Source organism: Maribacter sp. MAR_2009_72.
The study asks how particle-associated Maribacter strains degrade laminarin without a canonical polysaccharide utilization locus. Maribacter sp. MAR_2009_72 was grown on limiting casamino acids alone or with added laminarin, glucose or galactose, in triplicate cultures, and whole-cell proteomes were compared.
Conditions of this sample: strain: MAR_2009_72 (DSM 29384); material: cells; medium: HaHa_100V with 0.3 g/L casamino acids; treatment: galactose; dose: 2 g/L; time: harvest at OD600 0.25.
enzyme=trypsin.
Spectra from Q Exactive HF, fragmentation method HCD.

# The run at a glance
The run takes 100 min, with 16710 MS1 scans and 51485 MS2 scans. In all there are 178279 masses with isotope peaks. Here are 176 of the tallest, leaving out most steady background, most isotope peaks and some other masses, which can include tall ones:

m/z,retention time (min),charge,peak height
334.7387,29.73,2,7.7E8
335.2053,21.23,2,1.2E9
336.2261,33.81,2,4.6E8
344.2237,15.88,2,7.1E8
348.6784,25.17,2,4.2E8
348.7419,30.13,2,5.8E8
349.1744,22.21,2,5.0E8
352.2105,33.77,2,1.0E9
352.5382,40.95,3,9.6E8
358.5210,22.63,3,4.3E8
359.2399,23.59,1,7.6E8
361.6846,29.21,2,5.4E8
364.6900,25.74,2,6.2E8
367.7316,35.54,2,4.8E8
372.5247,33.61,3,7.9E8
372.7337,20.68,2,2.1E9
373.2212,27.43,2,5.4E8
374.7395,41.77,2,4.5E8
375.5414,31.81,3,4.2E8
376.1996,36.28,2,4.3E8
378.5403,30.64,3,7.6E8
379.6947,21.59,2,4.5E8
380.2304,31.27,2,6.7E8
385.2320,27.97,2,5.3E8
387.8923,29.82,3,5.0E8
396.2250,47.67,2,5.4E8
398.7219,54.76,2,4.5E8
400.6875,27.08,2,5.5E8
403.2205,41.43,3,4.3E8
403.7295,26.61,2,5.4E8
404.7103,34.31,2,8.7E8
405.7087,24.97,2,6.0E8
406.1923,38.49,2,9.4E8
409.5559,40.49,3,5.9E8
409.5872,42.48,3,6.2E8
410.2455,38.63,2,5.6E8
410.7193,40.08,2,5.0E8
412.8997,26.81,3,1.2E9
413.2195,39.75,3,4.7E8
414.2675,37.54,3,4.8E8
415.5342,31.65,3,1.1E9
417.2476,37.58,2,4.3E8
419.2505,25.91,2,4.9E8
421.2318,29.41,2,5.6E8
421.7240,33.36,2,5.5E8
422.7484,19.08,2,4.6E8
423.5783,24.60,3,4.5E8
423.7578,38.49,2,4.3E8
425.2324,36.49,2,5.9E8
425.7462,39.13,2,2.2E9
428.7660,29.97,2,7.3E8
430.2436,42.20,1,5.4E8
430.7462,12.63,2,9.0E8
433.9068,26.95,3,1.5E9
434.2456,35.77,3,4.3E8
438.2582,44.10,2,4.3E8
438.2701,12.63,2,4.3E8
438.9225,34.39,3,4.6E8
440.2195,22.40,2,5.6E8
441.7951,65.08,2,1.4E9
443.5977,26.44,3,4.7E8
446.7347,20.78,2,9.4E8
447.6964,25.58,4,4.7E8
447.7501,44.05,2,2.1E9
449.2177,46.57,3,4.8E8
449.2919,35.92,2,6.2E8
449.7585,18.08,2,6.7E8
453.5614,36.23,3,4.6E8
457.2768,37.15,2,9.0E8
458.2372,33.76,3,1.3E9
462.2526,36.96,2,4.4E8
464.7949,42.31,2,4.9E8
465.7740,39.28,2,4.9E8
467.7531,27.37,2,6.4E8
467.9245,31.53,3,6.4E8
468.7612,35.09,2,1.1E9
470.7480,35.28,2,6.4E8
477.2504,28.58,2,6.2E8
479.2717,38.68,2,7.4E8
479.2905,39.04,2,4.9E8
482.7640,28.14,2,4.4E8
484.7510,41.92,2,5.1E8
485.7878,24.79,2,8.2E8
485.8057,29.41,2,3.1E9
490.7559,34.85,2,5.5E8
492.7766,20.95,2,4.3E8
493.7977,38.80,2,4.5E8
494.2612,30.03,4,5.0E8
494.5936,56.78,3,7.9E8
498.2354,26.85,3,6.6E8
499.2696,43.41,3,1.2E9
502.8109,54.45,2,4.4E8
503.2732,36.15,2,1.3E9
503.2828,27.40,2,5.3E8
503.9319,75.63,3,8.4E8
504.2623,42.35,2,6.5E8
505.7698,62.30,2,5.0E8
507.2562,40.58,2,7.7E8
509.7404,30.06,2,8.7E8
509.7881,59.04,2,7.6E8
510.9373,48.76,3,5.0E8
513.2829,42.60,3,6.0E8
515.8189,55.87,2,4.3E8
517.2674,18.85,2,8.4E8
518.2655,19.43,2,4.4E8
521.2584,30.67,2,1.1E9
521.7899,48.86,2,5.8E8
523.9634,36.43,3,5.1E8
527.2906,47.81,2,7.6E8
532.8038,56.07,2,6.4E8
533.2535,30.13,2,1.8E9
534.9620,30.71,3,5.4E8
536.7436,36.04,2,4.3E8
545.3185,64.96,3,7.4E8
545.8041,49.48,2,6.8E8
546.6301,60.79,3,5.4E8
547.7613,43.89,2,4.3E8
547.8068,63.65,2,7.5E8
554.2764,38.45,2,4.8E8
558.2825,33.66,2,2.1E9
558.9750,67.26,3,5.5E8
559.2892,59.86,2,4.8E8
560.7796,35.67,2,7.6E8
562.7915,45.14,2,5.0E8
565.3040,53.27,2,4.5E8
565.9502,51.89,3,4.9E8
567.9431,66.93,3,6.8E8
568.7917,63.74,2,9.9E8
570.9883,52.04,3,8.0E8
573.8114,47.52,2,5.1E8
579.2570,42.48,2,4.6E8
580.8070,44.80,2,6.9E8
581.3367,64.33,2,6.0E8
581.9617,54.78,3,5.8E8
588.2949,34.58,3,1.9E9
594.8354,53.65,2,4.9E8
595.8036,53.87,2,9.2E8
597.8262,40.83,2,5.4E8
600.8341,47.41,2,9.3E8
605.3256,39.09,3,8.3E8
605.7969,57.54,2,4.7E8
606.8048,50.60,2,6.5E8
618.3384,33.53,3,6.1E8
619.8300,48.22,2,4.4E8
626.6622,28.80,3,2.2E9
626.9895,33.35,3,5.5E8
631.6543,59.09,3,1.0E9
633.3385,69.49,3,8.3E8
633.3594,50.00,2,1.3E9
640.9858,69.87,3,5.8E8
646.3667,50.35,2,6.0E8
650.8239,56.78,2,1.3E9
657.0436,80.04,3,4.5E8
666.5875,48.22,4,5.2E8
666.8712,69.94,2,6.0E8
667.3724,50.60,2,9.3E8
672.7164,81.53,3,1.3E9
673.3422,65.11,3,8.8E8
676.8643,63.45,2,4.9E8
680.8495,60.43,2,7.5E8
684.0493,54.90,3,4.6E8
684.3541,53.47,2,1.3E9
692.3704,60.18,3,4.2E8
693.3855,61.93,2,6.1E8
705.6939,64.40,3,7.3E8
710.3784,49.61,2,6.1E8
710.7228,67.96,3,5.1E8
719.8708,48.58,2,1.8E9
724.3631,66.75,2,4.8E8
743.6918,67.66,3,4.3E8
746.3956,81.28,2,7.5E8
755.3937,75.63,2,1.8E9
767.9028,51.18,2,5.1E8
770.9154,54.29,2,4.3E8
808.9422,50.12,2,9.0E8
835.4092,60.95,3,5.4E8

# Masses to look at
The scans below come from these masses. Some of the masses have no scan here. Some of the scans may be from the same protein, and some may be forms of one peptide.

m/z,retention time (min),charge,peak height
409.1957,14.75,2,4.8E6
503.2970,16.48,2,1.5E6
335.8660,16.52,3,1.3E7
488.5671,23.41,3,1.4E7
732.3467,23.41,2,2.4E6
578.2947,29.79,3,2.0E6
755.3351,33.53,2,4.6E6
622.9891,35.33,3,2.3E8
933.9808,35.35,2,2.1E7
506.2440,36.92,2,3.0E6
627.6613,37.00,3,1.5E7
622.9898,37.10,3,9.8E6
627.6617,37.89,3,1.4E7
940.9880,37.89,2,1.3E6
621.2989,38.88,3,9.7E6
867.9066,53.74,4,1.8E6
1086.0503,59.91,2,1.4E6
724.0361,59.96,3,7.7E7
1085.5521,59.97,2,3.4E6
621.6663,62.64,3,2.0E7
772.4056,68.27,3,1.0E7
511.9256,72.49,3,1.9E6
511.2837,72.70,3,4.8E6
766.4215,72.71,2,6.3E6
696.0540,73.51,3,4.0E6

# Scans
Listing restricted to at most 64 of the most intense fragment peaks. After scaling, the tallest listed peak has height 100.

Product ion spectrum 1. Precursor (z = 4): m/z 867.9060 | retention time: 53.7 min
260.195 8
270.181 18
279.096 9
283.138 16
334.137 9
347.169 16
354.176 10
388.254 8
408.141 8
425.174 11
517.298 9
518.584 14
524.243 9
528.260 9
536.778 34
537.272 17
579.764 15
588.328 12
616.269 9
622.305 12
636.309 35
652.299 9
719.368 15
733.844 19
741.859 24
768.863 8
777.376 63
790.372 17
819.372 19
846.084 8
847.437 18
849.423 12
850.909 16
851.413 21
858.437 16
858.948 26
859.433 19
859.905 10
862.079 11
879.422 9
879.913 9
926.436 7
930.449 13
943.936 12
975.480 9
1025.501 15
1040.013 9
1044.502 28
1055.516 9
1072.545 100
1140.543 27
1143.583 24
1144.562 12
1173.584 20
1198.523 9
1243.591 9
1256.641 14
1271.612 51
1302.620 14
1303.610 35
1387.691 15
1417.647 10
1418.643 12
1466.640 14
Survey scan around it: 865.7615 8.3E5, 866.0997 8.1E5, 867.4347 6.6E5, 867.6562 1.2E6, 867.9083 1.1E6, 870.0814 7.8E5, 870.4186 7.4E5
Interpreted peaks:
  260.20 y2 +IK
  388.25 y3 +Q
  517.30 y4 +E
  588.33 y5 +A
  719.37 y6 +M
  847.44 y7 +Q
  537.27 y9^2+ +PE
  1303.61 y11 +ET
  1418.64 y12 +D
  425.17 b4
  524.24 b5 +V
  819.37 b8 +SAH
  579.76 b12^2+
  1271.61 b13 +L
  636.31 b13^2+
  741.86 b15^2+ +PN
  777.38 b16^2+ +A
  518.58 b16^3+
  850.91 b17^2+ +F
  879.42 b18^2+ +G
  943.94 b19^2+ +E
  1055.52 y9-H2O
  528.26 y9-H2O^2+
  768.86 b16-NH3^2+
  283.14 internal PNA
  334.14 internal FGE
  408.14 internal EYD
  616.27 internal PNAFGE
  851.41 b17^2+ isotope
Peptide: SEHAVSAHPNAGLPNAFGEYDETPEQMAEQIK picked at isotope +1 - very high
From: Methionine synthase (SAMN05192540_0395, A0A1H4JIH0, Maribacter dokdonensis)

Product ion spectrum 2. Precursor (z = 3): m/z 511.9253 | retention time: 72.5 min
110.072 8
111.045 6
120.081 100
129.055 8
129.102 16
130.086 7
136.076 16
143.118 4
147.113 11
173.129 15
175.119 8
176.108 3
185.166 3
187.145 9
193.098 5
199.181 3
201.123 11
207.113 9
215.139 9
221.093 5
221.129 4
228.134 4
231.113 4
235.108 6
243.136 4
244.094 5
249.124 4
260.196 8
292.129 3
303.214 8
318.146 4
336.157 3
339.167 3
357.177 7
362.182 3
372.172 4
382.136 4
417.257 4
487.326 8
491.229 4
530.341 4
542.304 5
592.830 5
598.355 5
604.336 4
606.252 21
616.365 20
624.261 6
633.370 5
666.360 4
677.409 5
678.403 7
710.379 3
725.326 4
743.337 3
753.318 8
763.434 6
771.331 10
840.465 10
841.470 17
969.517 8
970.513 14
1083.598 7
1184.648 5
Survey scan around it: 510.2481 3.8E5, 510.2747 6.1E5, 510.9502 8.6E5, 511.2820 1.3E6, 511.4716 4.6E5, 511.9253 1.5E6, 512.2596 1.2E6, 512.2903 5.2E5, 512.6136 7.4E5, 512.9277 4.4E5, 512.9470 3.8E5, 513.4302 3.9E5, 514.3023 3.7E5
Interpreted peaks:
  147.11 y1 +K
  260.20 y2 +L
  187.15 y3^2+ +L
  487.33 y4 +N
  616.37 y5 +E
  763.43 y6 +F
  243.14 b2 +EL
  624.26 b5 +HED
  771.33 b6 +F
  129.10 y1-H2O
  130.09 y1-NH3
  598.36 y5-H2O
  362.18 b3-H2O
  491.23 b4-H2O
  606.25 b5-H2O
  753.32 b6-H2O
  215.14 a2
  743.34 a6
  228.13 internal NL
  244.09 internal EN
  339.17 internal ENL-H2O
  357.18 internal ENL
  382.14 internal HED
  110.07 Imm-H
  120.08 Imm-F
Peptide: ELHEDFFENLLK - very high
From: Regulatory protein, luxR family (SAMN05192540_0522, A0A1H4JQQ3, Maribacter dokdonensis)
Further peaks fit a co-eluting peptide: LSFTLEYFLNKR [z=3] - y1 175.12, b2 201.12, y2 303.21, y3 417.26, y4 530.34, y5 677.41, y7 969.52

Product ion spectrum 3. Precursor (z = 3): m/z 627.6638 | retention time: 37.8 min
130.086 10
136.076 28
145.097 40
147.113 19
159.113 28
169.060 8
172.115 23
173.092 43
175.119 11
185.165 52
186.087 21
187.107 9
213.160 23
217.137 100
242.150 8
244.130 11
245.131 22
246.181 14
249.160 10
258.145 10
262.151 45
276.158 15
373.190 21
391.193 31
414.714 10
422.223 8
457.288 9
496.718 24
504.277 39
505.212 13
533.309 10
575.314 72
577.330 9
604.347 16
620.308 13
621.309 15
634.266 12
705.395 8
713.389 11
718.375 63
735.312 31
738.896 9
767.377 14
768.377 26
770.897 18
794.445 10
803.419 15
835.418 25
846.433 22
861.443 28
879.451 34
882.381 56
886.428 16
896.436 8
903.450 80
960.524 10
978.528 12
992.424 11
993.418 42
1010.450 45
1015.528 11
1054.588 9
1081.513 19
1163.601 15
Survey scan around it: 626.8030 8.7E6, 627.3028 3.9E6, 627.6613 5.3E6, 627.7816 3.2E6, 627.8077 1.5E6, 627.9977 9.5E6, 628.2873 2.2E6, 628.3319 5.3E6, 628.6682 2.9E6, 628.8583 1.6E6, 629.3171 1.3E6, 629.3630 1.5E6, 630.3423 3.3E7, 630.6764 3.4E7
Interpreted peaks:
  175.12 y1 +R
  262.15 y2 +S
  391.19 y3 +E
  504.28 y4 +L
  575.31 y5 +A
  718.38 y6 +E[Methyl]
  846.43 y7 +Q
  903.45 y8 +G
  533.31 b5
  604.35 b6 +A
  705.40 b7 +T
  879.45 b9 +SS
  978.53 b10 +V
  1163.60 b12 +GQ
  373.19 y3-H2O
  244.13 y4-NH3^2+
  414.71 y7-H2O^2+
  886.43 y8-NH3
  861.44 b9-H2O
  960.52 b10-H2O
  242.15 internal ALG
  136.08 Imm-Y
Peptide: KALGYATSSVGQE[Methyl]ALESR - high

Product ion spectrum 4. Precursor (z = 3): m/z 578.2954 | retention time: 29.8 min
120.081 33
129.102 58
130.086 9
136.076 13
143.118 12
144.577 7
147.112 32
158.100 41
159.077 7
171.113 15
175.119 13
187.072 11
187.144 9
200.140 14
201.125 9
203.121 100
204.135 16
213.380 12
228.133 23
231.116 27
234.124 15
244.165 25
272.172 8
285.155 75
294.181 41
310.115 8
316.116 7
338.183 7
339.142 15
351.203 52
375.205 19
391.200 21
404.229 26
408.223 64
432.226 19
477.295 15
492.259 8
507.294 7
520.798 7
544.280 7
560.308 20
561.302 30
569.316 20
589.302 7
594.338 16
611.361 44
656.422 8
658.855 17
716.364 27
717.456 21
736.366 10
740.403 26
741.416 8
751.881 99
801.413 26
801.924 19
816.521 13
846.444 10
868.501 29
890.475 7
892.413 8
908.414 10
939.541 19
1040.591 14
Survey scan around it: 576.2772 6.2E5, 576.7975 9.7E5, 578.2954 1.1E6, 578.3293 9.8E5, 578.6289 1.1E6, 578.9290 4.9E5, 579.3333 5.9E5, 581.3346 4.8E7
Interpreted peaks:
  175.12 y1 +R
  272.17 y2 +P
  611.36 y5 +PNK
  740.40 y6 +E
  868.50 y7 +K
  939.54 y8 +A
  1040.59 y9 +T
  520.80 y9^2+
  594.34 y10^2+ +F
  658.86 y11^2+ +E
  716.36 y12^2+ +D
  751.88 y13^2+ +A
  801.41 y14^2+ +V
  231.12 b2 +MV
  203.12 a2
  316.12 internal ADE
  120.08 Imm-F
Peptide: MVADEFTAKEPNKPR - very high
From: Methionine synthase (SAMN05192540_0395, A0A1H4JIH0, Maribacter dokdonensis)

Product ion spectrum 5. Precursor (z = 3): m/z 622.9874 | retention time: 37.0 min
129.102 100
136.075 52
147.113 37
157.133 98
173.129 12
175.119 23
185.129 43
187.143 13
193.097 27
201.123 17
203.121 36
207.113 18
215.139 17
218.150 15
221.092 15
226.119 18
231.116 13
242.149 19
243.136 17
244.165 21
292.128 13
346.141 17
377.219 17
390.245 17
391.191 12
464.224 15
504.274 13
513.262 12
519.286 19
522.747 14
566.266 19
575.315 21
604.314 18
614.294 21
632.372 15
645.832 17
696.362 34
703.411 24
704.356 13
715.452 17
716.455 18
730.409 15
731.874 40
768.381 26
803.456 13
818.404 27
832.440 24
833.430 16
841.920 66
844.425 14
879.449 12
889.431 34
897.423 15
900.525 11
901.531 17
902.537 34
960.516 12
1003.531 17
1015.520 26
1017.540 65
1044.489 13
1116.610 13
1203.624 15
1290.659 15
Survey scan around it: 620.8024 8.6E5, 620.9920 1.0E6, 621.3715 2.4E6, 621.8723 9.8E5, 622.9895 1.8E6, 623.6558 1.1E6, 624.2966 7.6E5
Interpreted peaks: none made
Peptide: none found

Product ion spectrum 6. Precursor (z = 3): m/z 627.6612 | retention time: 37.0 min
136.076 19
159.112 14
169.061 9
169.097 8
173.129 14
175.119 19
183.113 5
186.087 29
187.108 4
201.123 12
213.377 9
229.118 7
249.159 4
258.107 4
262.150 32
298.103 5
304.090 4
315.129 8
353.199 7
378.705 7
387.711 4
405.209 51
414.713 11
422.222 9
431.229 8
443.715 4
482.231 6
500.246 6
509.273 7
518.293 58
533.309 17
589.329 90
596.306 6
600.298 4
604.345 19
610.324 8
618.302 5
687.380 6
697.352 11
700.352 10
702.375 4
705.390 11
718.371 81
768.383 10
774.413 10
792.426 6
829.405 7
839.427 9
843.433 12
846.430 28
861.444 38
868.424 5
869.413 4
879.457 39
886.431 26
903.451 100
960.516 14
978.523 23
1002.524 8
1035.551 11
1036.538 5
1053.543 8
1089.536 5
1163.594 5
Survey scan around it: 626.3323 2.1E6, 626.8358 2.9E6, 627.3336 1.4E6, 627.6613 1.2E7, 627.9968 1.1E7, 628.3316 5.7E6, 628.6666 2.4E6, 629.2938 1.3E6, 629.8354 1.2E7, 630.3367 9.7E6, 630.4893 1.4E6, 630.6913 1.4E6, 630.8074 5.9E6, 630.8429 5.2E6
Same precursor as scan 3. A modification may sit on another residue here, which would move the fragments between the two sites. The peaks in common include scan 3's b9, b10, b12, y1, y2, y6, y7 and y8.
Interpreted peaks:
  175.12 y1 +R
  262.15 y2 +S
  405.21 y3 +E[Methyl]
  518.29 y4 +L
  589.33 y5 +A
  718.37 y6 +E
  846.43 y7 +Q
  903.45 y8 +G
  1002.52 y9 +V
  533.31 b5
  604.35 b6 +A
  705.39 b7 +T
  353.20 b7^2+
  792.43 b8 +S
  879.46 b9 +S
  978.52 b10 +V
  1035.55 b11 +G
  1163.59 b12 +Q
  829.41 y7-NH3
  414.71 y7-H2O^2+
  886.43 y8-NH3
  443.72 y8-NH3^2+
  868.42 y17-NH3^2+
  183.11 b2-NH3
  687.38 b7-H2O
  774.41 b8-H2O
  387.71 b8-H2O^2+
  861.44 b9-H2O
  431.23 b9-H2O^2+
  960.52 b10-H2O
  509.27 b11-H2O^2+
  159.11 internal SV-CO
  169.10 internal SV-H2O
  186.09 internal GQ
  187.11 internal SV
  258.11 internal QE
  315.13 internal GQE
  136.08 Imm-Y
Peptide: KALGYATSSVGQEALE[Methyl]SR - high

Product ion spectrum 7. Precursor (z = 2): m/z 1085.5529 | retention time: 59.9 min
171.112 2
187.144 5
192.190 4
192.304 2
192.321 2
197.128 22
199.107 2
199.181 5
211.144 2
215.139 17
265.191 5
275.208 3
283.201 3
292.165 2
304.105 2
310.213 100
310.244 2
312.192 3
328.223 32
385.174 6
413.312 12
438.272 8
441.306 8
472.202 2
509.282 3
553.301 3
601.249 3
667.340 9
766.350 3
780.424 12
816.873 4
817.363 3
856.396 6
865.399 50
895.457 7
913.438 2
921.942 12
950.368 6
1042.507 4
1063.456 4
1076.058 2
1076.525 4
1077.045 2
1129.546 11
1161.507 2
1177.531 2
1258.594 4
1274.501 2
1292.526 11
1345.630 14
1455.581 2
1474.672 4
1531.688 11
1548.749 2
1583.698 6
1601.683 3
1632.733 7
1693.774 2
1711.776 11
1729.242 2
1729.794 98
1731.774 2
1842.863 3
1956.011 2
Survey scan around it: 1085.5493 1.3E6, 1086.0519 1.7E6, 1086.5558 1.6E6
Interpreted peaks:
  275.21 y2 +KK
  438.27 y3 +Y
  553.30 y4 +D
  667.34 y5 +N
  780.42 y6 +I
  895.46 y7 +D
  1042.51 y8 +F
  1129.55 y9 +S
  1258.59 y10 +E
  1345.63 y11 +S
  1474.67 y12 +E
  1531.69 y13 +G
  766.35 y13^2+
  1632.73 y14 +T
  816.87 y14^2+
  1729.79 y15 +P
  865.40 y15^2+
  1842.86 y16 +L
  921.94 y16^2+
  215.14 b2 +IT
  328.22 b3 +L
  441.31 b4 +L
  1711.78 y15-H2O
  856.40 y15-H2O^2+
  913.44 y16-NH3^2+
  197.13 b2-H2O
  310.21 b3-H2O
  187.14 a2
  413.31 a4
  1077.05 prec-NH3^2+
  171.11 internal PT-CO
  199.11 internal PT
  211.14 internal LP
  292.17 internal YK
  312.19 internal LPT
  385.17 internal PTGE
  472.20 internal PTGES
  601.25 internal PTGESE
Peptide: ITLLPTGESESFDINDYKK - very high

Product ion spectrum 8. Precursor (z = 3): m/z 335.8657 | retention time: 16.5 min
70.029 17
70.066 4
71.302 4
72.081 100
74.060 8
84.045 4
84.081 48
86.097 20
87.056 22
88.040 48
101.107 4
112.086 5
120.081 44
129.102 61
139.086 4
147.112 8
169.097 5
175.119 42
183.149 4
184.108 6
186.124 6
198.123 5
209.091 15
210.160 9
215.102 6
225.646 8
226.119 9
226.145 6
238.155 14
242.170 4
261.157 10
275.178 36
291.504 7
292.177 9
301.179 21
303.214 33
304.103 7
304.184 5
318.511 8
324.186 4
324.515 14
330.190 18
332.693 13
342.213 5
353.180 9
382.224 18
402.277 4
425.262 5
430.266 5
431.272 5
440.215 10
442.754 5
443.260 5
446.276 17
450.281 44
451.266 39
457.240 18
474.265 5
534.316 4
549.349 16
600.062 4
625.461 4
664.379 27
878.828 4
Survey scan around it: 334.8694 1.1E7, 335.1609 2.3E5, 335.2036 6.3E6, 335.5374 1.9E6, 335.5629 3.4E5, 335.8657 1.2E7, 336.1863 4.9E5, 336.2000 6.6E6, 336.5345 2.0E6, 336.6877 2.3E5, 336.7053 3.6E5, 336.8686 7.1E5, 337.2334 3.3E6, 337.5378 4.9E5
Interpreted peaks:
  175.12 y1 +R
  303.21 y2 +K
  450.28 y3 +F
  225.65 y3^2+
  549.35 y4 +V
  275.18 y4^2+
  664.38 y5 +D
  332.69 y5^2+
  382.22 y6^2+ +V
  446.28 y7^2+ +K
  342.21 b3 +NKV
  457.24 b4 +D
  226.12 b2-NH3
  440.22 b4-NH3
  87.06 a1
  330.19 prec-NH3^3+
  215.10 internal VD
  72.08 Imm-V
  84.08 Imm-K-NH3
  88.04 Imm-D
  101.11 Imm-K
  112.09 Imm-R-NH3
  120.08 Imm-F
Peptide: NKVDVFKR - very high

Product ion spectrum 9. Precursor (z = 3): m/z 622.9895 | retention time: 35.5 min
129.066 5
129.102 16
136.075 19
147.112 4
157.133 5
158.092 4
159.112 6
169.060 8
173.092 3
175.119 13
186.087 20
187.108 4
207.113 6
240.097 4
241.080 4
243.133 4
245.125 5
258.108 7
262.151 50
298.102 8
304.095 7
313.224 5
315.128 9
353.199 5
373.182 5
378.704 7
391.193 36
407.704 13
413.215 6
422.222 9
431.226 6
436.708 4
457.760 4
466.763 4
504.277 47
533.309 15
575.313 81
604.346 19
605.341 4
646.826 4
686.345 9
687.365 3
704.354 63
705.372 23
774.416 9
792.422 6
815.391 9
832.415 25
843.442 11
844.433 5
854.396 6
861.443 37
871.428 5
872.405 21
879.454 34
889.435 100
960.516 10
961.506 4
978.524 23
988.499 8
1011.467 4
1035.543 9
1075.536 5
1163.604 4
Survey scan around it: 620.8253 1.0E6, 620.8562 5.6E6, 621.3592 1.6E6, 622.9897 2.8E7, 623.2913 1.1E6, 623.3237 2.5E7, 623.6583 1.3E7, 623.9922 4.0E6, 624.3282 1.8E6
Relative to scan 6, the neutral mass is about 14.02 Da lighter. Shared peaks include that scan's b7^2+, b8, b9, b10, b11, b12, y1 and y2. Moved by the same mass: that scan's y3 to 391.19, y4 to 504.28, y5 to 575.31, y6 to 704.35, y7 to 832.42.
Interpreted peaks:
  175.12 y1 +R
  262.15 y2 +S
  391.19 y3 +E
  504.28 y4 +L
  575.31 y5 +A
  704.35 y6 +E
  832.42 y7 +Q
  889.44 y8 +G
  988.50 y9 +V
  1075.54 y10 +S
  313.22 b3 +KAL
  533.31 b5 +GY
  604.35 b6 +A
  353.20 b7^2+ +T
  792.42 b8 +S
  879.45 b9 +S
  978.52 b10 +V
  1035.54 b11 +G
  1163.60 b12 +Q
  646.83 b13^2+ +E
  158.09 y1-NH3
  245.13 y2-NH3
  373.18 y3-H2O
  686.35 y6-H2O
  815.39 y7-NH3
  407.70 y7-H2O^2+
  871.43 y8-H2O
  872.41 y8-NH3
  436.71 y8-NH3^2+
  774.42 b8-H2O
  861.44 b9-H2O
  431.23 b9-H2O^2+
  960.52 b10-H2O
  961.51 b10-NH3
  159.11 internal SV-CO
  173.09 internal AT
  186.09 internal GQ
  187.11 internal SV
  240.10 internal QE-H2O
  243.13 internal LE
  258.11 internal QE
  315.13 internal GQE
  136.08 Imm-Y
Peptide: KALGYATSSVGQEALESR - very high

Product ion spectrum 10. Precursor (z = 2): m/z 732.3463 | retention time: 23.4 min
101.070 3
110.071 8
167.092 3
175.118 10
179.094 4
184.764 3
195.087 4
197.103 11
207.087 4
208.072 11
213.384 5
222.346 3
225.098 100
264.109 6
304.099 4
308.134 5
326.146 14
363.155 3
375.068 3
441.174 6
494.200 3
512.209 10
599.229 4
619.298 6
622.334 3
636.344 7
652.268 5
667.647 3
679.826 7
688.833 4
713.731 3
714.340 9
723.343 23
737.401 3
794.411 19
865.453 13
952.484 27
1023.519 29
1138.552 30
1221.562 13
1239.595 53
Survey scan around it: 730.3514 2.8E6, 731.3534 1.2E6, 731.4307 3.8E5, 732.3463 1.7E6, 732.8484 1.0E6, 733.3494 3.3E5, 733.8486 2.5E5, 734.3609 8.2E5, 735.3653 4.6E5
Interpreted peaks:
  175.12 y1 +R
  636.34 y5
  737.40 y6 +T
  794.41 y7 +G
  865.45 y8 +A
  952.48 y9 +S
  1023.52 y10 +A
  1138.55 y11 +D
  1239.60 y12 +T
  688.83 y13^2+ +H
  225.10 b2 +SH
  326.15 b3 +T
  441.17 b4 +D
  512.21 b5 +A
  679.83 y13-H2O^2+
  207.09 b2-H2O
  308.13 b3-H2O
  494.20 b5-H2O
  652.27 b7-H2O
  197.10 a2
  723.34 prec-H2O^2+
  110.07 Imm-H
Peptide: SHTDASAGTAYNLR - very high

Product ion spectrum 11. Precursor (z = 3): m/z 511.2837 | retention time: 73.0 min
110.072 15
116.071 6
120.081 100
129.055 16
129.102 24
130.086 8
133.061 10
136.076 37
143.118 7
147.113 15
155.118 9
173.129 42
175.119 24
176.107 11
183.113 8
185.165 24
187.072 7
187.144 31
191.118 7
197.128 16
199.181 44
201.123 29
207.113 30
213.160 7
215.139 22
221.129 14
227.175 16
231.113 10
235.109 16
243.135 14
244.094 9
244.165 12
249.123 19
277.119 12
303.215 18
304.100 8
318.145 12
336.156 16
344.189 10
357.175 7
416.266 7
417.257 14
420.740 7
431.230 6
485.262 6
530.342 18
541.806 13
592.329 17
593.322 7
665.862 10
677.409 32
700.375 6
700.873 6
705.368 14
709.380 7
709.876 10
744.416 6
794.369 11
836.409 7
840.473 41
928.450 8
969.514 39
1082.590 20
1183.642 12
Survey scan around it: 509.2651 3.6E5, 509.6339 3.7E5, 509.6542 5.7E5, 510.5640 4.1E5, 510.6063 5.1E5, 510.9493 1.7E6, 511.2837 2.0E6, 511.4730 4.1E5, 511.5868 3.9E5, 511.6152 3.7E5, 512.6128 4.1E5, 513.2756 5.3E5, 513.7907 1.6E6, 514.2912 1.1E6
Interpreted peaks:
  175.12 y1 +R
  303.22 y2 +K
  417.26 y3 +N
  530.34 y4 +L
  677.41 y5 +F
  840.47 y6 +Y
  420.74 y6^2+
  969.51 y7 +E
  485.26 y7^2+
  1082.59 y8 +L
  541.81 y8^2+
  1183.64 y9 +T
  592.33 y9^2+
  665.86 y10^2+ +F
  709.38 y11^2+ +S
  201.12 b2 +LS
  700.38 y11-H2O^2+
  700.87 y11-NH3^2+
  183.11 b2-H2O
  431.23 b4-H2O
  173.13 a2
  187.14 internal TL-CO
  197.13 internal TL-H2O
  207.11 internal SF-CO
  215.14 internal TL
  221.13 internal FT-CO
  231.11 internal FT-H2O
  235.11 internal SF
  243.14 internal LE
  249.12 internal FT
  318.15 internal SFT-H2O
  336.16 internal SFT
  120.08 Imm-F
  136.08 Imm-Y
  709.88 y11^2+ isotope
Peptide: LSFTLEYFLNKR picked at isotope +1 - high
From: TonB-linked outer membrane protein, SusC/RagA family (SAMN05192540_1382, A0A1H4LQY5, Maribacter dokdonensis)

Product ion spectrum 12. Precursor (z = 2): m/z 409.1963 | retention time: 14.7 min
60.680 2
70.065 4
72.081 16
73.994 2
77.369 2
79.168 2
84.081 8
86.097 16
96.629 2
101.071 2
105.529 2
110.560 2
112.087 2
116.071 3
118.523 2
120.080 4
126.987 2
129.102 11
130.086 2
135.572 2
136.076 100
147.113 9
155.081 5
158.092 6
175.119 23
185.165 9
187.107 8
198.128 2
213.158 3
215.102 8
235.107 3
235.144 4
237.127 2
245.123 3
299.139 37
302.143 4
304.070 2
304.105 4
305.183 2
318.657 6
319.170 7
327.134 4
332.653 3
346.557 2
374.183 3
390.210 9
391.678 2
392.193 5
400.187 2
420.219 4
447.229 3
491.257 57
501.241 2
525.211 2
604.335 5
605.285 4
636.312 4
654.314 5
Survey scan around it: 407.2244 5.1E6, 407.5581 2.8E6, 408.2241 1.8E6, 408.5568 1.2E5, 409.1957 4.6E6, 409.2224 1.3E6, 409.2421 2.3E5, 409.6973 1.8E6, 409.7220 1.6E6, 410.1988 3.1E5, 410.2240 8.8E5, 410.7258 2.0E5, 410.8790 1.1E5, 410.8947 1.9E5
Interpreted peaks:
  175.12 y1 +R
  319.17 y3 +SG
  390.21 y4 +A
  491.26 y5 +T
  654.31 y6 +Y
  327.13 b2 +YY
  158.09 y1-NH3
  302.14 y3-NH3
  237.13 y5-H2O^2+
  636.31 y6-H2O
  318.66 y6-H2O^2+
  299.14 a2
  400.19 prec-H2O^2+
  112.09 Imm-R-NH3
  136.08 Imm-Y
Peptide: YYTASGR - very high

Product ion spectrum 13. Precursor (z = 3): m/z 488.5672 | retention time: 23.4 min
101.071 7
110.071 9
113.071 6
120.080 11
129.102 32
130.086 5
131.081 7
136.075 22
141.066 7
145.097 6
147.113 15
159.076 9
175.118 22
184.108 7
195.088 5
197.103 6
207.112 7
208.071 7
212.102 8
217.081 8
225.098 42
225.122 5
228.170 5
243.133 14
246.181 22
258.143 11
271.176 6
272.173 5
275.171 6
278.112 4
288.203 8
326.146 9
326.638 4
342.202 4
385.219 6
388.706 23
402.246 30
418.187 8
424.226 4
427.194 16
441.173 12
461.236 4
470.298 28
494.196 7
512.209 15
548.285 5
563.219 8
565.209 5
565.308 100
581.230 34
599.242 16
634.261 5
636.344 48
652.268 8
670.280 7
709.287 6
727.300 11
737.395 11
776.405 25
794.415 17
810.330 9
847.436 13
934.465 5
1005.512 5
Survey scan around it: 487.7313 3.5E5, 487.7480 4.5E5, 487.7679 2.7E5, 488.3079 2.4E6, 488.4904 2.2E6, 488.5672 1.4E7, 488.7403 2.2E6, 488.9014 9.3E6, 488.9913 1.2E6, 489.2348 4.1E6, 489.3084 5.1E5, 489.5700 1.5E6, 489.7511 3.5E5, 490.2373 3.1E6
The same neutral mass as scan 10, at another charge and at about the same time. Recurring here: that scan's b2, b3, b4, b5, y1, y5, y6 and y7.
Interpreted peaks:
  175.12 y1 +R
  288.20 y2 +L
  402.25 y3 +N
  565.31 y4 +Y
  636.34 y5 +A
  737.40 y6 +T
  794.42 y7 +G
  225.10 b2 +SH
  326.15 b3 +T
  441.17 b4 +D
  512.21 b5 +A
  599.24 b6 +S
  670.28 b7 +A
  727.30 b8 +G
  271.18 y2-NH3
  385.22 y3-NH3
  548.29 y4-NH3
  776.41 y7-H2O
  388.71 y7-H2O^2+
  847.44 y8-H2O
  424.23 y8-H2O^2+
  934.47 y9-H2O
  1005.51 y10-H2O
  494.20 b5-H2O
  581.23 b6-H2O
  652.27 b7-H2O
  326.64 b7-H2O^2+
  709.29 b8-H2O
  810.33 b9-H2O
  197.10 a2
  131.08 internal AS-CO
  141.07 internal AS-H2O
  159.08 internal AS
  217.08 internal TD
  278.11 internal YN
  110.07 Imm-H
  136.08 Imm-Y
Peptide: SHTDASAGTAYNLR - very high

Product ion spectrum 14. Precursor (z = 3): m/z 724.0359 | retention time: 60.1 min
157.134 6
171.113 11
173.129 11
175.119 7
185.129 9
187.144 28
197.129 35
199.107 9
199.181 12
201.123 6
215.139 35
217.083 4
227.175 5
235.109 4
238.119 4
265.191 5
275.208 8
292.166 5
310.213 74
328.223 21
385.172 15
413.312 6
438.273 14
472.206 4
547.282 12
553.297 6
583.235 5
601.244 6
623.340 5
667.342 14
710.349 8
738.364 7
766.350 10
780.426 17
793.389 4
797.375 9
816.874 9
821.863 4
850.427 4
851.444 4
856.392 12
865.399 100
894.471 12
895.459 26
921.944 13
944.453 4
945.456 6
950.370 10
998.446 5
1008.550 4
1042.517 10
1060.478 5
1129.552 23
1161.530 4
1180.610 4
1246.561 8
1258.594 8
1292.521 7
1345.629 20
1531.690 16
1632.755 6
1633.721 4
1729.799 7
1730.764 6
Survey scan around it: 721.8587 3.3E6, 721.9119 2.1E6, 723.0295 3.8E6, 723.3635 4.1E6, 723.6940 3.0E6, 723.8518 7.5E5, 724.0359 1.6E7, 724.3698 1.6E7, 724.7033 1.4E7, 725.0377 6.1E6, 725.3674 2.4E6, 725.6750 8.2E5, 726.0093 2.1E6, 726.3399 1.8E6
Same neutral mass as scan 7, in a different charge state and at about the same time. Shared peaks include that scan's y10, y11, y13, y13^2+, y14^2+, y15, y15^2+ and y16^2+.
Interpreted peaks:
  275.21 y2 +KK
  438.27 y3 +Y
  553.30 y4 +D
  667.34 y5 +N
  780.43 y6 +I
  895.46 y7 +D
  1042.52 y8 +F
  1129.55 y9 +S
  1258.59 y10 +E
  1345.63 y11 +S
  1531.69 y13 +GE
  766.35 y13^2+
  816.87 y14^2+ +T
  1729.80 y15 +P
  865.40 y15^2+
  921.94 y16^2+ +L
  215.14 b2 +IT
  328.22 b3 +L
  856.39 y15-H2O^2+
  197.13 b2-H2O
  310.21 b3-H2O
  187.14 a2
  171.11 internal PT-CO
  199.11 internal PT
  199.18 internal LL-CO
  217.08 internal ES
  227.18 internal LL
  235.11 internal SF
  292.17 internal YK
  385.17 internal PTGE
  472.21 internal PTGES
  601.24 internal PTGESE
Peptide: ITLLPTGESESFDINDYKK - very high

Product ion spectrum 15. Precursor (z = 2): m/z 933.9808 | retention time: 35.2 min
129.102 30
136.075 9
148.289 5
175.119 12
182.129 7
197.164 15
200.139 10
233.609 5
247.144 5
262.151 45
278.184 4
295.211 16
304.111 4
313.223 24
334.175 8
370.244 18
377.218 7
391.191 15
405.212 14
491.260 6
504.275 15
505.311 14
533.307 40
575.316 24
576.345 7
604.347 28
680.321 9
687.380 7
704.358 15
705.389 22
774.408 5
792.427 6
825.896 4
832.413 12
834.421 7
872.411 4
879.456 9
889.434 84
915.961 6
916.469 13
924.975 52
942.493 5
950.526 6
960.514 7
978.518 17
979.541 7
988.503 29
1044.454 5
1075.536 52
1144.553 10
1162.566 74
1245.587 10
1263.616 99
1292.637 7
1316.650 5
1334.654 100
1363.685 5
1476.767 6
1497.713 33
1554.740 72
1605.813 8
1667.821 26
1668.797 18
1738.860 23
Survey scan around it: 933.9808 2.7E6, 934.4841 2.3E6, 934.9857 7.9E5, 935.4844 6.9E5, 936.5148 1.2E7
Same neutral mass as scan 9, at another charge and at about the same time. Recurring here: that scan's y3, y4, y5, y6, y7, y8, y9 and y10.
Interpreted peaks:
  175.12 y1 +R
  262.15 y2 +S
  391.19 y3 +E
  504.28 y4 +L
  575.32 y5 +A
  704.36 y6 +E
  832.41 y7 +Q
  889.43 y8 +G
  988.50 y9 +V
  1075.54 y10 +S
  1162.57 y11 +S
  1263.62 y12 +T
  1334.65 y13 +A
  1497.71 y14 +Y
  1554.74 y15 +G
  1667.82 y16 +L
  834.42 y16^2+
  1738.86 y17 +A
  200.14 b2 +KA
  313.22 b3 +L
  370.24 b4 +G
  533.31 b5 +Y
  604.35 b6 +A
  705.39 b7 +T
  792.43 b8 +S
  879.46 b9 +S
  978.52 b10 +V
  1292.64 b13 +GQE
  1363.69 b14 +A
  1476.77 b15 +L
  1605.81 b16 +E
  872.41 y8-NH3
  1144.55 y11-H2O
  1316.65 y13-H2O
  825.90 y16-NH3^2+
  182.13 b2-H2O
  295.21 b3-H2O
  687.38 b7-H2O
  774.41 b8-H2O
  960.51 b10-H2O
  505.31 a5
  950.53 a10
  924.98 prec-H2O^2+
  334.18 internal LGY
  405.21 internal ALGY
  136.08 Imm-Y
Peptide: KALGYATSSVGQEALESR - very high

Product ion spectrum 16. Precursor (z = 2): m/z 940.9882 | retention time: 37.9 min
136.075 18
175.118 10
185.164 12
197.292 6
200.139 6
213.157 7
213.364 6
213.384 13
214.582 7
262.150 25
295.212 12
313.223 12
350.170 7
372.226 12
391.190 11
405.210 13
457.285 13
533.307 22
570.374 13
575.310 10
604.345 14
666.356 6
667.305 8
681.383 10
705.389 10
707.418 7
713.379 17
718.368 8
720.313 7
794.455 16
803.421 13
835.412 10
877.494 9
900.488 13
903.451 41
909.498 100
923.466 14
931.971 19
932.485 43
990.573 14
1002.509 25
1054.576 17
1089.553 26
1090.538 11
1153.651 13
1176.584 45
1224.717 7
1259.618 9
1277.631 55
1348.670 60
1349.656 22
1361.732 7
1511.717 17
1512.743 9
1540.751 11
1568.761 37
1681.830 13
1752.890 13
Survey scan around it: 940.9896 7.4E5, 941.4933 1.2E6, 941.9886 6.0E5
Same neutral mass as scan 6, in a different charge state. A modification may sit on another residue here, which would move the fragments between the two sites. Shared peaks include that scan's b5, b6, b7, y1, y2, y6, y8 and y9.
Interpreted peaks:
  175.12 y1 +R
  262.15 y2 +S
  391.19 y3 +E
  575.31 y5 +AL
  718.37 y6 +E[Methyl]
  903.45 y8 +GQ
  1002.51 y9 +V
  1089.55 y10 +S
  1176.58 y11 +S
  1277.63 y12 +T
  1348.67 y13 +A
  1511.72 y14 +Y
  1568.76 y15 +G
  1681.83 y16 +L
  1752.89 y17 +A
  200.14 b2 +KA
  313.22 b3 +L
  533.31 b5 +GY
  604.35 b6 +A
  705.39 b7 +T
  1259.62 y12-H2O
  295.21 b3-H2O
  931.97 prec-H2O^2+
  932.49 prec-NH3^2+
  405.21 internal ALGY
  136.08 Imm-Y
Peptide: KALGYATSSVGQE[Methyl]ALESR - high; else KALGYATSSVGQEALE[Methyl]SR - very low

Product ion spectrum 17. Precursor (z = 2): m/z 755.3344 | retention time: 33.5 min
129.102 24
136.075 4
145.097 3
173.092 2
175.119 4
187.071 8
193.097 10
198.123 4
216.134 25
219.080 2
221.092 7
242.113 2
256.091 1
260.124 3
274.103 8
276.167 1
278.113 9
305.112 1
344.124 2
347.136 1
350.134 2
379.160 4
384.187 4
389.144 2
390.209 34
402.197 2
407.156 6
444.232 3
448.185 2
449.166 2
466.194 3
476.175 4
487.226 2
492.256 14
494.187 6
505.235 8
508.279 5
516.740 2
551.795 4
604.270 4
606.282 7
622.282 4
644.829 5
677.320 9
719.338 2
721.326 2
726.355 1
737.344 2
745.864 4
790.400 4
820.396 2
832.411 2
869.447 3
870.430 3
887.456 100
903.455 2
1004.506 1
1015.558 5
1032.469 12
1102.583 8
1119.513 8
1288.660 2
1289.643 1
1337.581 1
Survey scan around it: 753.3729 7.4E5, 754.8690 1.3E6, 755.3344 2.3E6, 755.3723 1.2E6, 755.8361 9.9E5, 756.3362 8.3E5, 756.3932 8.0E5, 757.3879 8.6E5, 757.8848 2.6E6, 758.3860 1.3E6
Interpreted peaks:
  175.12 y1 +R
  492.26 y4 +PGY
  721.33 y6 +ND
  820.40 y7 +V
  1032.47 y9 +PD
  516.74 y9^2+
  1119.51 y10 +S
  1337.58 y12 +SM
  173.09 b2 +TA
  260.12 b3 +S
  242.11 b3-H2O
  145.10 a2
  136.08 Imm-Y
Peptide: TASMSPDVNDPGYR - high
From: Methionine synthase (SAMN05192540_0395, A0A1H4JIH0, Maribacter dokdonensis)

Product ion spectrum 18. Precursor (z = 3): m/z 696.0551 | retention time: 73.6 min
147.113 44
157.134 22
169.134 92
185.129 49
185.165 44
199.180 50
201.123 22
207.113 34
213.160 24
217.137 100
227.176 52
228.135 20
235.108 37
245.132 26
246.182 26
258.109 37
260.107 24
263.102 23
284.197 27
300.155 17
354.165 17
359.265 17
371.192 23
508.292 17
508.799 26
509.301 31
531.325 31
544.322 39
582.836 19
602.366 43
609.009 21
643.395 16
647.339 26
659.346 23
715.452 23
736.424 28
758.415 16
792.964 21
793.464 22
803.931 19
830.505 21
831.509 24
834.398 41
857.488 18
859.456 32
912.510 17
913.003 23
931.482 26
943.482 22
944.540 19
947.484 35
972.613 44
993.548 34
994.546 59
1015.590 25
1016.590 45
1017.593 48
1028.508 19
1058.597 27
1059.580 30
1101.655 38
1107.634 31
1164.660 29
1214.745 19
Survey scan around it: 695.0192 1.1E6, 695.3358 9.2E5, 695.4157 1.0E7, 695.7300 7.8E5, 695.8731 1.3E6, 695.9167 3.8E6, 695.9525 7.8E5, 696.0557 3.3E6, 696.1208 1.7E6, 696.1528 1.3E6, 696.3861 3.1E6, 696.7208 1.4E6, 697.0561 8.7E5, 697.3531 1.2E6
Interpreted peaks: none made
Peptide: unidentified

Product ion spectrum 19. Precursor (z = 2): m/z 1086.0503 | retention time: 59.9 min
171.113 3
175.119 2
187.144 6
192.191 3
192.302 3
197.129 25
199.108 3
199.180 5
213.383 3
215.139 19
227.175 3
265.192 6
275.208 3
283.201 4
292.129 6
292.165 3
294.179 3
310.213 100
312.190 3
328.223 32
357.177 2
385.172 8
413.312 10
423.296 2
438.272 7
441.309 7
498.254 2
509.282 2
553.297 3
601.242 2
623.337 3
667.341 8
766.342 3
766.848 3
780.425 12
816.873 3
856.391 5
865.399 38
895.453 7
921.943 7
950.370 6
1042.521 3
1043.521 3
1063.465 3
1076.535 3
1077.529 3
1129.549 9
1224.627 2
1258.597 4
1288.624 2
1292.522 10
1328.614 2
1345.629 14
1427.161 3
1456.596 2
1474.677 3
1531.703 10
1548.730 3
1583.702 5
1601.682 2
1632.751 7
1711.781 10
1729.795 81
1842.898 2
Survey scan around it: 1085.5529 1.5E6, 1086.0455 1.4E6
Interpreted peaks:
  275.21 y2 +KK
  438.27 y3 +Y
  553.30 y4 +D
  667.34 y5 +N
  780.43 y6 +I
  895.45 y7 +D
  1042.52 y8 +F
  1129.55 y9 +S
  1258.60 y10 +E
  1345.63 y11 +S
  1474.68 y12 +E
  1531.70 y13 +G
  1632.75 y14 +T
  816.87 y14^2+
  1729.80 y15 +P
  865.40 y15^2+
  921.94 y16^2+ +L
  215.14 b2 +IT
  328.22 b3 +L
  441.31 b4 +L
  1711.78 y15-H2O
  856.39 y15-H2O^2+
  197.13 b2-H2O
  310.21 b3-H2O
  423.30 b4-H2O
  187.14 a2
  413.31 a4
  171.11 internal PT-CO
  199.11 internal PT
  199.18 internal LL-CO
  227.18 internal LL
  292.17 internal YK
  294.18 internal LPT-H2O
  312.19 internal LPT
  385.17 internal PTGE
  1043.52 y8 isotope
Peptide: ITLLPTGESESFDINDYKK picked at isotope +1 - very high

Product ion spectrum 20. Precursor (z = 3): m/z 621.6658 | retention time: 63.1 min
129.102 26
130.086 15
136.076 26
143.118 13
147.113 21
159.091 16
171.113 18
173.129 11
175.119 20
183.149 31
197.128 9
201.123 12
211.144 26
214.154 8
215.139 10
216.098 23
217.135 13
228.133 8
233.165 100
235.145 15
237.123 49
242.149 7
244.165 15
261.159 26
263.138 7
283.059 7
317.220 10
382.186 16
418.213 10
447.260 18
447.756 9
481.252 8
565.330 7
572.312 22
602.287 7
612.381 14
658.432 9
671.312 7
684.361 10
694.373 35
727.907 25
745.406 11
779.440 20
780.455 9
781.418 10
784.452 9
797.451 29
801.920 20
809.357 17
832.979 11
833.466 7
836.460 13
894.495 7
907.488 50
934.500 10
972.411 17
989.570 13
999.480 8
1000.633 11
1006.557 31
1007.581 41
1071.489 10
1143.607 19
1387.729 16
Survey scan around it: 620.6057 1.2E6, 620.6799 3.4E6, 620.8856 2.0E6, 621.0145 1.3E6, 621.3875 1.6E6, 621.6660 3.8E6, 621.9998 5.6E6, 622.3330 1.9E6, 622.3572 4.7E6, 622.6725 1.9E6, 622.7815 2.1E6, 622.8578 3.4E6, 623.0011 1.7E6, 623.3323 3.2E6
Interpreted peaks: none made
Peptide: not identified

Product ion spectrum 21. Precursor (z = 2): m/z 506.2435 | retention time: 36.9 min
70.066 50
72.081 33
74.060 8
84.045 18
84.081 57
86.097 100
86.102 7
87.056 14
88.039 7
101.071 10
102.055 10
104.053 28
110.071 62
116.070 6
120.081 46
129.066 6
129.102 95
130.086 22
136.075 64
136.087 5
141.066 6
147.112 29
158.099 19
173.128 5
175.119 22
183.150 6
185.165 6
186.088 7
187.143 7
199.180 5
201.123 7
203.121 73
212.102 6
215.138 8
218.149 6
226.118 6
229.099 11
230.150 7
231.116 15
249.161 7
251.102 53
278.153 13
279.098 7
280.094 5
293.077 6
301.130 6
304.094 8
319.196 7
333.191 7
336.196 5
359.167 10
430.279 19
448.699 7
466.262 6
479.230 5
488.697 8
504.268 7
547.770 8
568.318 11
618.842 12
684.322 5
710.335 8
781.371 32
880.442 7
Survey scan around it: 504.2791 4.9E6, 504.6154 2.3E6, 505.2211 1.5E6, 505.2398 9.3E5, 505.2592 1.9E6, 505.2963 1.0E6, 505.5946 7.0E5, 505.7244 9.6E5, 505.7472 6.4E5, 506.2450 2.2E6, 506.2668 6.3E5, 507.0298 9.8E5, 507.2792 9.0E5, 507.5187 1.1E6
Relative to scan 4, the neutral mass is about 721.39 Da lighter. The peaks in common include that scan's b2. Moved by the same mass: scan 4's y7 to 147.11 (y1 here), y8 to 218.15 (y2 here), y9 to 319.20 (y3 here).
Interpreted peaks:
  147.11 y1 +K
  218.15 y2 +A
  319.20 y3 +T
  466.26 y4 +F
  710.34 y6 +DE
  781.37 y7 +A
  880.44 y8 +V
  231.12 b2 +MV
  129.10 y1-H2O
  130.09 y1-NH3
  201.12 y2-NH3
  203.12 a2
  72.08 Imm-V
  74.06 Imm-T
  84.05 Imm-E-H2O
  84.08 Imm-K-NH3
  88.04 Imm-D
  102.06 Imm-E
  104.05 Imm-M
  120.08 Imm-F
Peptide: MVADEFTAK - very high
From: Methionine synthase (SAMN05192540_0395, A0A1H4JIH0, Maribacter dokdonensis)

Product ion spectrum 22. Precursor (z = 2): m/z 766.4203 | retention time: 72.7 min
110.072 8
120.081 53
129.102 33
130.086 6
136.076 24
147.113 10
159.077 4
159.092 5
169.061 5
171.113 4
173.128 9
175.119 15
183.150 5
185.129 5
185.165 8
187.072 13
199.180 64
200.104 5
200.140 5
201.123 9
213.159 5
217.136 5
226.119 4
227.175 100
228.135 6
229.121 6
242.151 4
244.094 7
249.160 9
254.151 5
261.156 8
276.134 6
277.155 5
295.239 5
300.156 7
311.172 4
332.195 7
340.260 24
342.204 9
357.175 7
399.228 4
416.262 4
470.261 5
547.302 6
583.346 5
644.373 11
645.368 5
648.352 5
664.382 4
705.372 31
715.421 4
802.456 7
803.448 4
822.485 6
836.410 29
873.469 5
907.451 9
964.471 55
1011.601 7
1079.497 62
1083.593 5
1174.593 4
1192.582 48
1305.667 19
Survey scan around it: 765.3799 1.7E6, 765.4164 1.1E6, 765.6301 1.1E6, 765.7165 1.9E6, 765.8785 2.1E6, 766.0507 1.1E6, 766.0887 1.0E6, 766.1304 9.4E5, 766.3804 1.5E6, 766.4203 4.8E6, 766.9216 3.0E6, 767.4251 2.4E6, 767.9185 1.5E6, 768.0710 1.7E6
Interpreted peaks:
  175.12 y1 +R
  416.26 y3 +LQ
  547.30 y4 +M
  648.35 y5 +T
  705.37 y6 +G
  836.41 y7 +M
  907.45 y8 +A
  964.47 y9 +G
  1079.50 y10 +D
  1192.58 y11 +L
  1305.67 y12 +I
  227.18 b2 +IL
  340.26 b3 +I
  199.18 a2
  159.08 internal GT
  201.12 internal LD-CO
  229.12 internal LD
  242.15 internal LQ
  244.09 internal DGA
  342.20 internal ILD
  357.18 internal LDGA
Peptide: ILILDGAMGTMLQR - very high
From: Methionine synthase (SAMN05192540_0395, A0A1H4JIH0, Maribacter dokdonensis)

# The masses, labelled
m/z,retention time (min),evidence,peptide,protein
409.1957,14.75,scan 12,YYTASGR,-
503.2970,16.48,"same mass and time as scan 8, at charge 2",NKVDVFKR,-
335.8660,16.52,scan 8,NKVDVFKR,-
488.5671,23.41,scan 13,SHTDASAGTAYNLR,-
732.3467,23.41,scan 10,SHTDASAGTAYNLR,-
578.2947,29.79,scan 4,MVADEFTAKEPNKPR,Methionine synthase (A0A1H4JIH0)
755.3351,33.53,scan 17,TASMSPDVNDPGYR,Methionine synthase (A0A1H4JIH0)
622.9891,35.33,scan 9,KALGYATSSVGQEALESR,-
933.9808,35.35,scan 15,KALGYATSSVGQEALESR,-
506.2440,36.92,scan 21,MVADEFTAK,Methionine synthase (A0A1H4JIH0)
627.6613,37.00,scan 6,KALGYATSSVGQEALE[Methyl]SR,-
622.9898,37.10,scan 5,unknown,-
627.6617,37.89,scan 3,KALGYATSSVGQE[Methyl]ALESR,-
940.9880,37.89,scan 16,KALGYATSSVGQE[Methyl]ALESR (site uncertain),-
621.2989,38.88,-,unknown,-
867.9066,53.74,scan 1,SEHAVSAHPNAGLPNAFGEYDETPEQMAEQIK picked at isotope +1,Methionine synthase (A0A1H4JIH0)
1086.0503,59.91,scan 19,ITLLPTGESESFDINDYKK picked at isotope +1,-
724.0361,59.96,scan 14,ITLLPTGESESFDINDYKK,-
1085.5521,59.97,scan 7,ITLLPTGESESFDINDYKK,-
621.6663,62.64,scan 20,unknown,-
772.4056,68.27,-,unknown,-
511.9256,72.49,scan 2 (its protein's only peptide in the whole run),ELHEDFFENLLK,"Regulatory protein, luxR family (A0A1H4JQQ3) (rests on one peptide)"
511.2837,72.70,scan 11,LSFTLEYFLNKR picked at isotope +1,"TonB-linked outer membrane protein, SusC/RagA family (A0A1H4LQY5)"
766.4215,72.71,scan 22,ILILDGAMGTMLQR,Methionine synthase (A0A1H4JIH0)
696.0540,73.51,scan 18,unknown,-

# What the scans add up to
- Scans 1, 4, 17, 21 and 22: 5 peptides of Methionine synthase (SAMN05192540_0395, A0A1H4JIH0, Maribacter dokdonensis). These scans cover residues 12-25, 109-123, 135-148 and 261-292 of its 335 residues.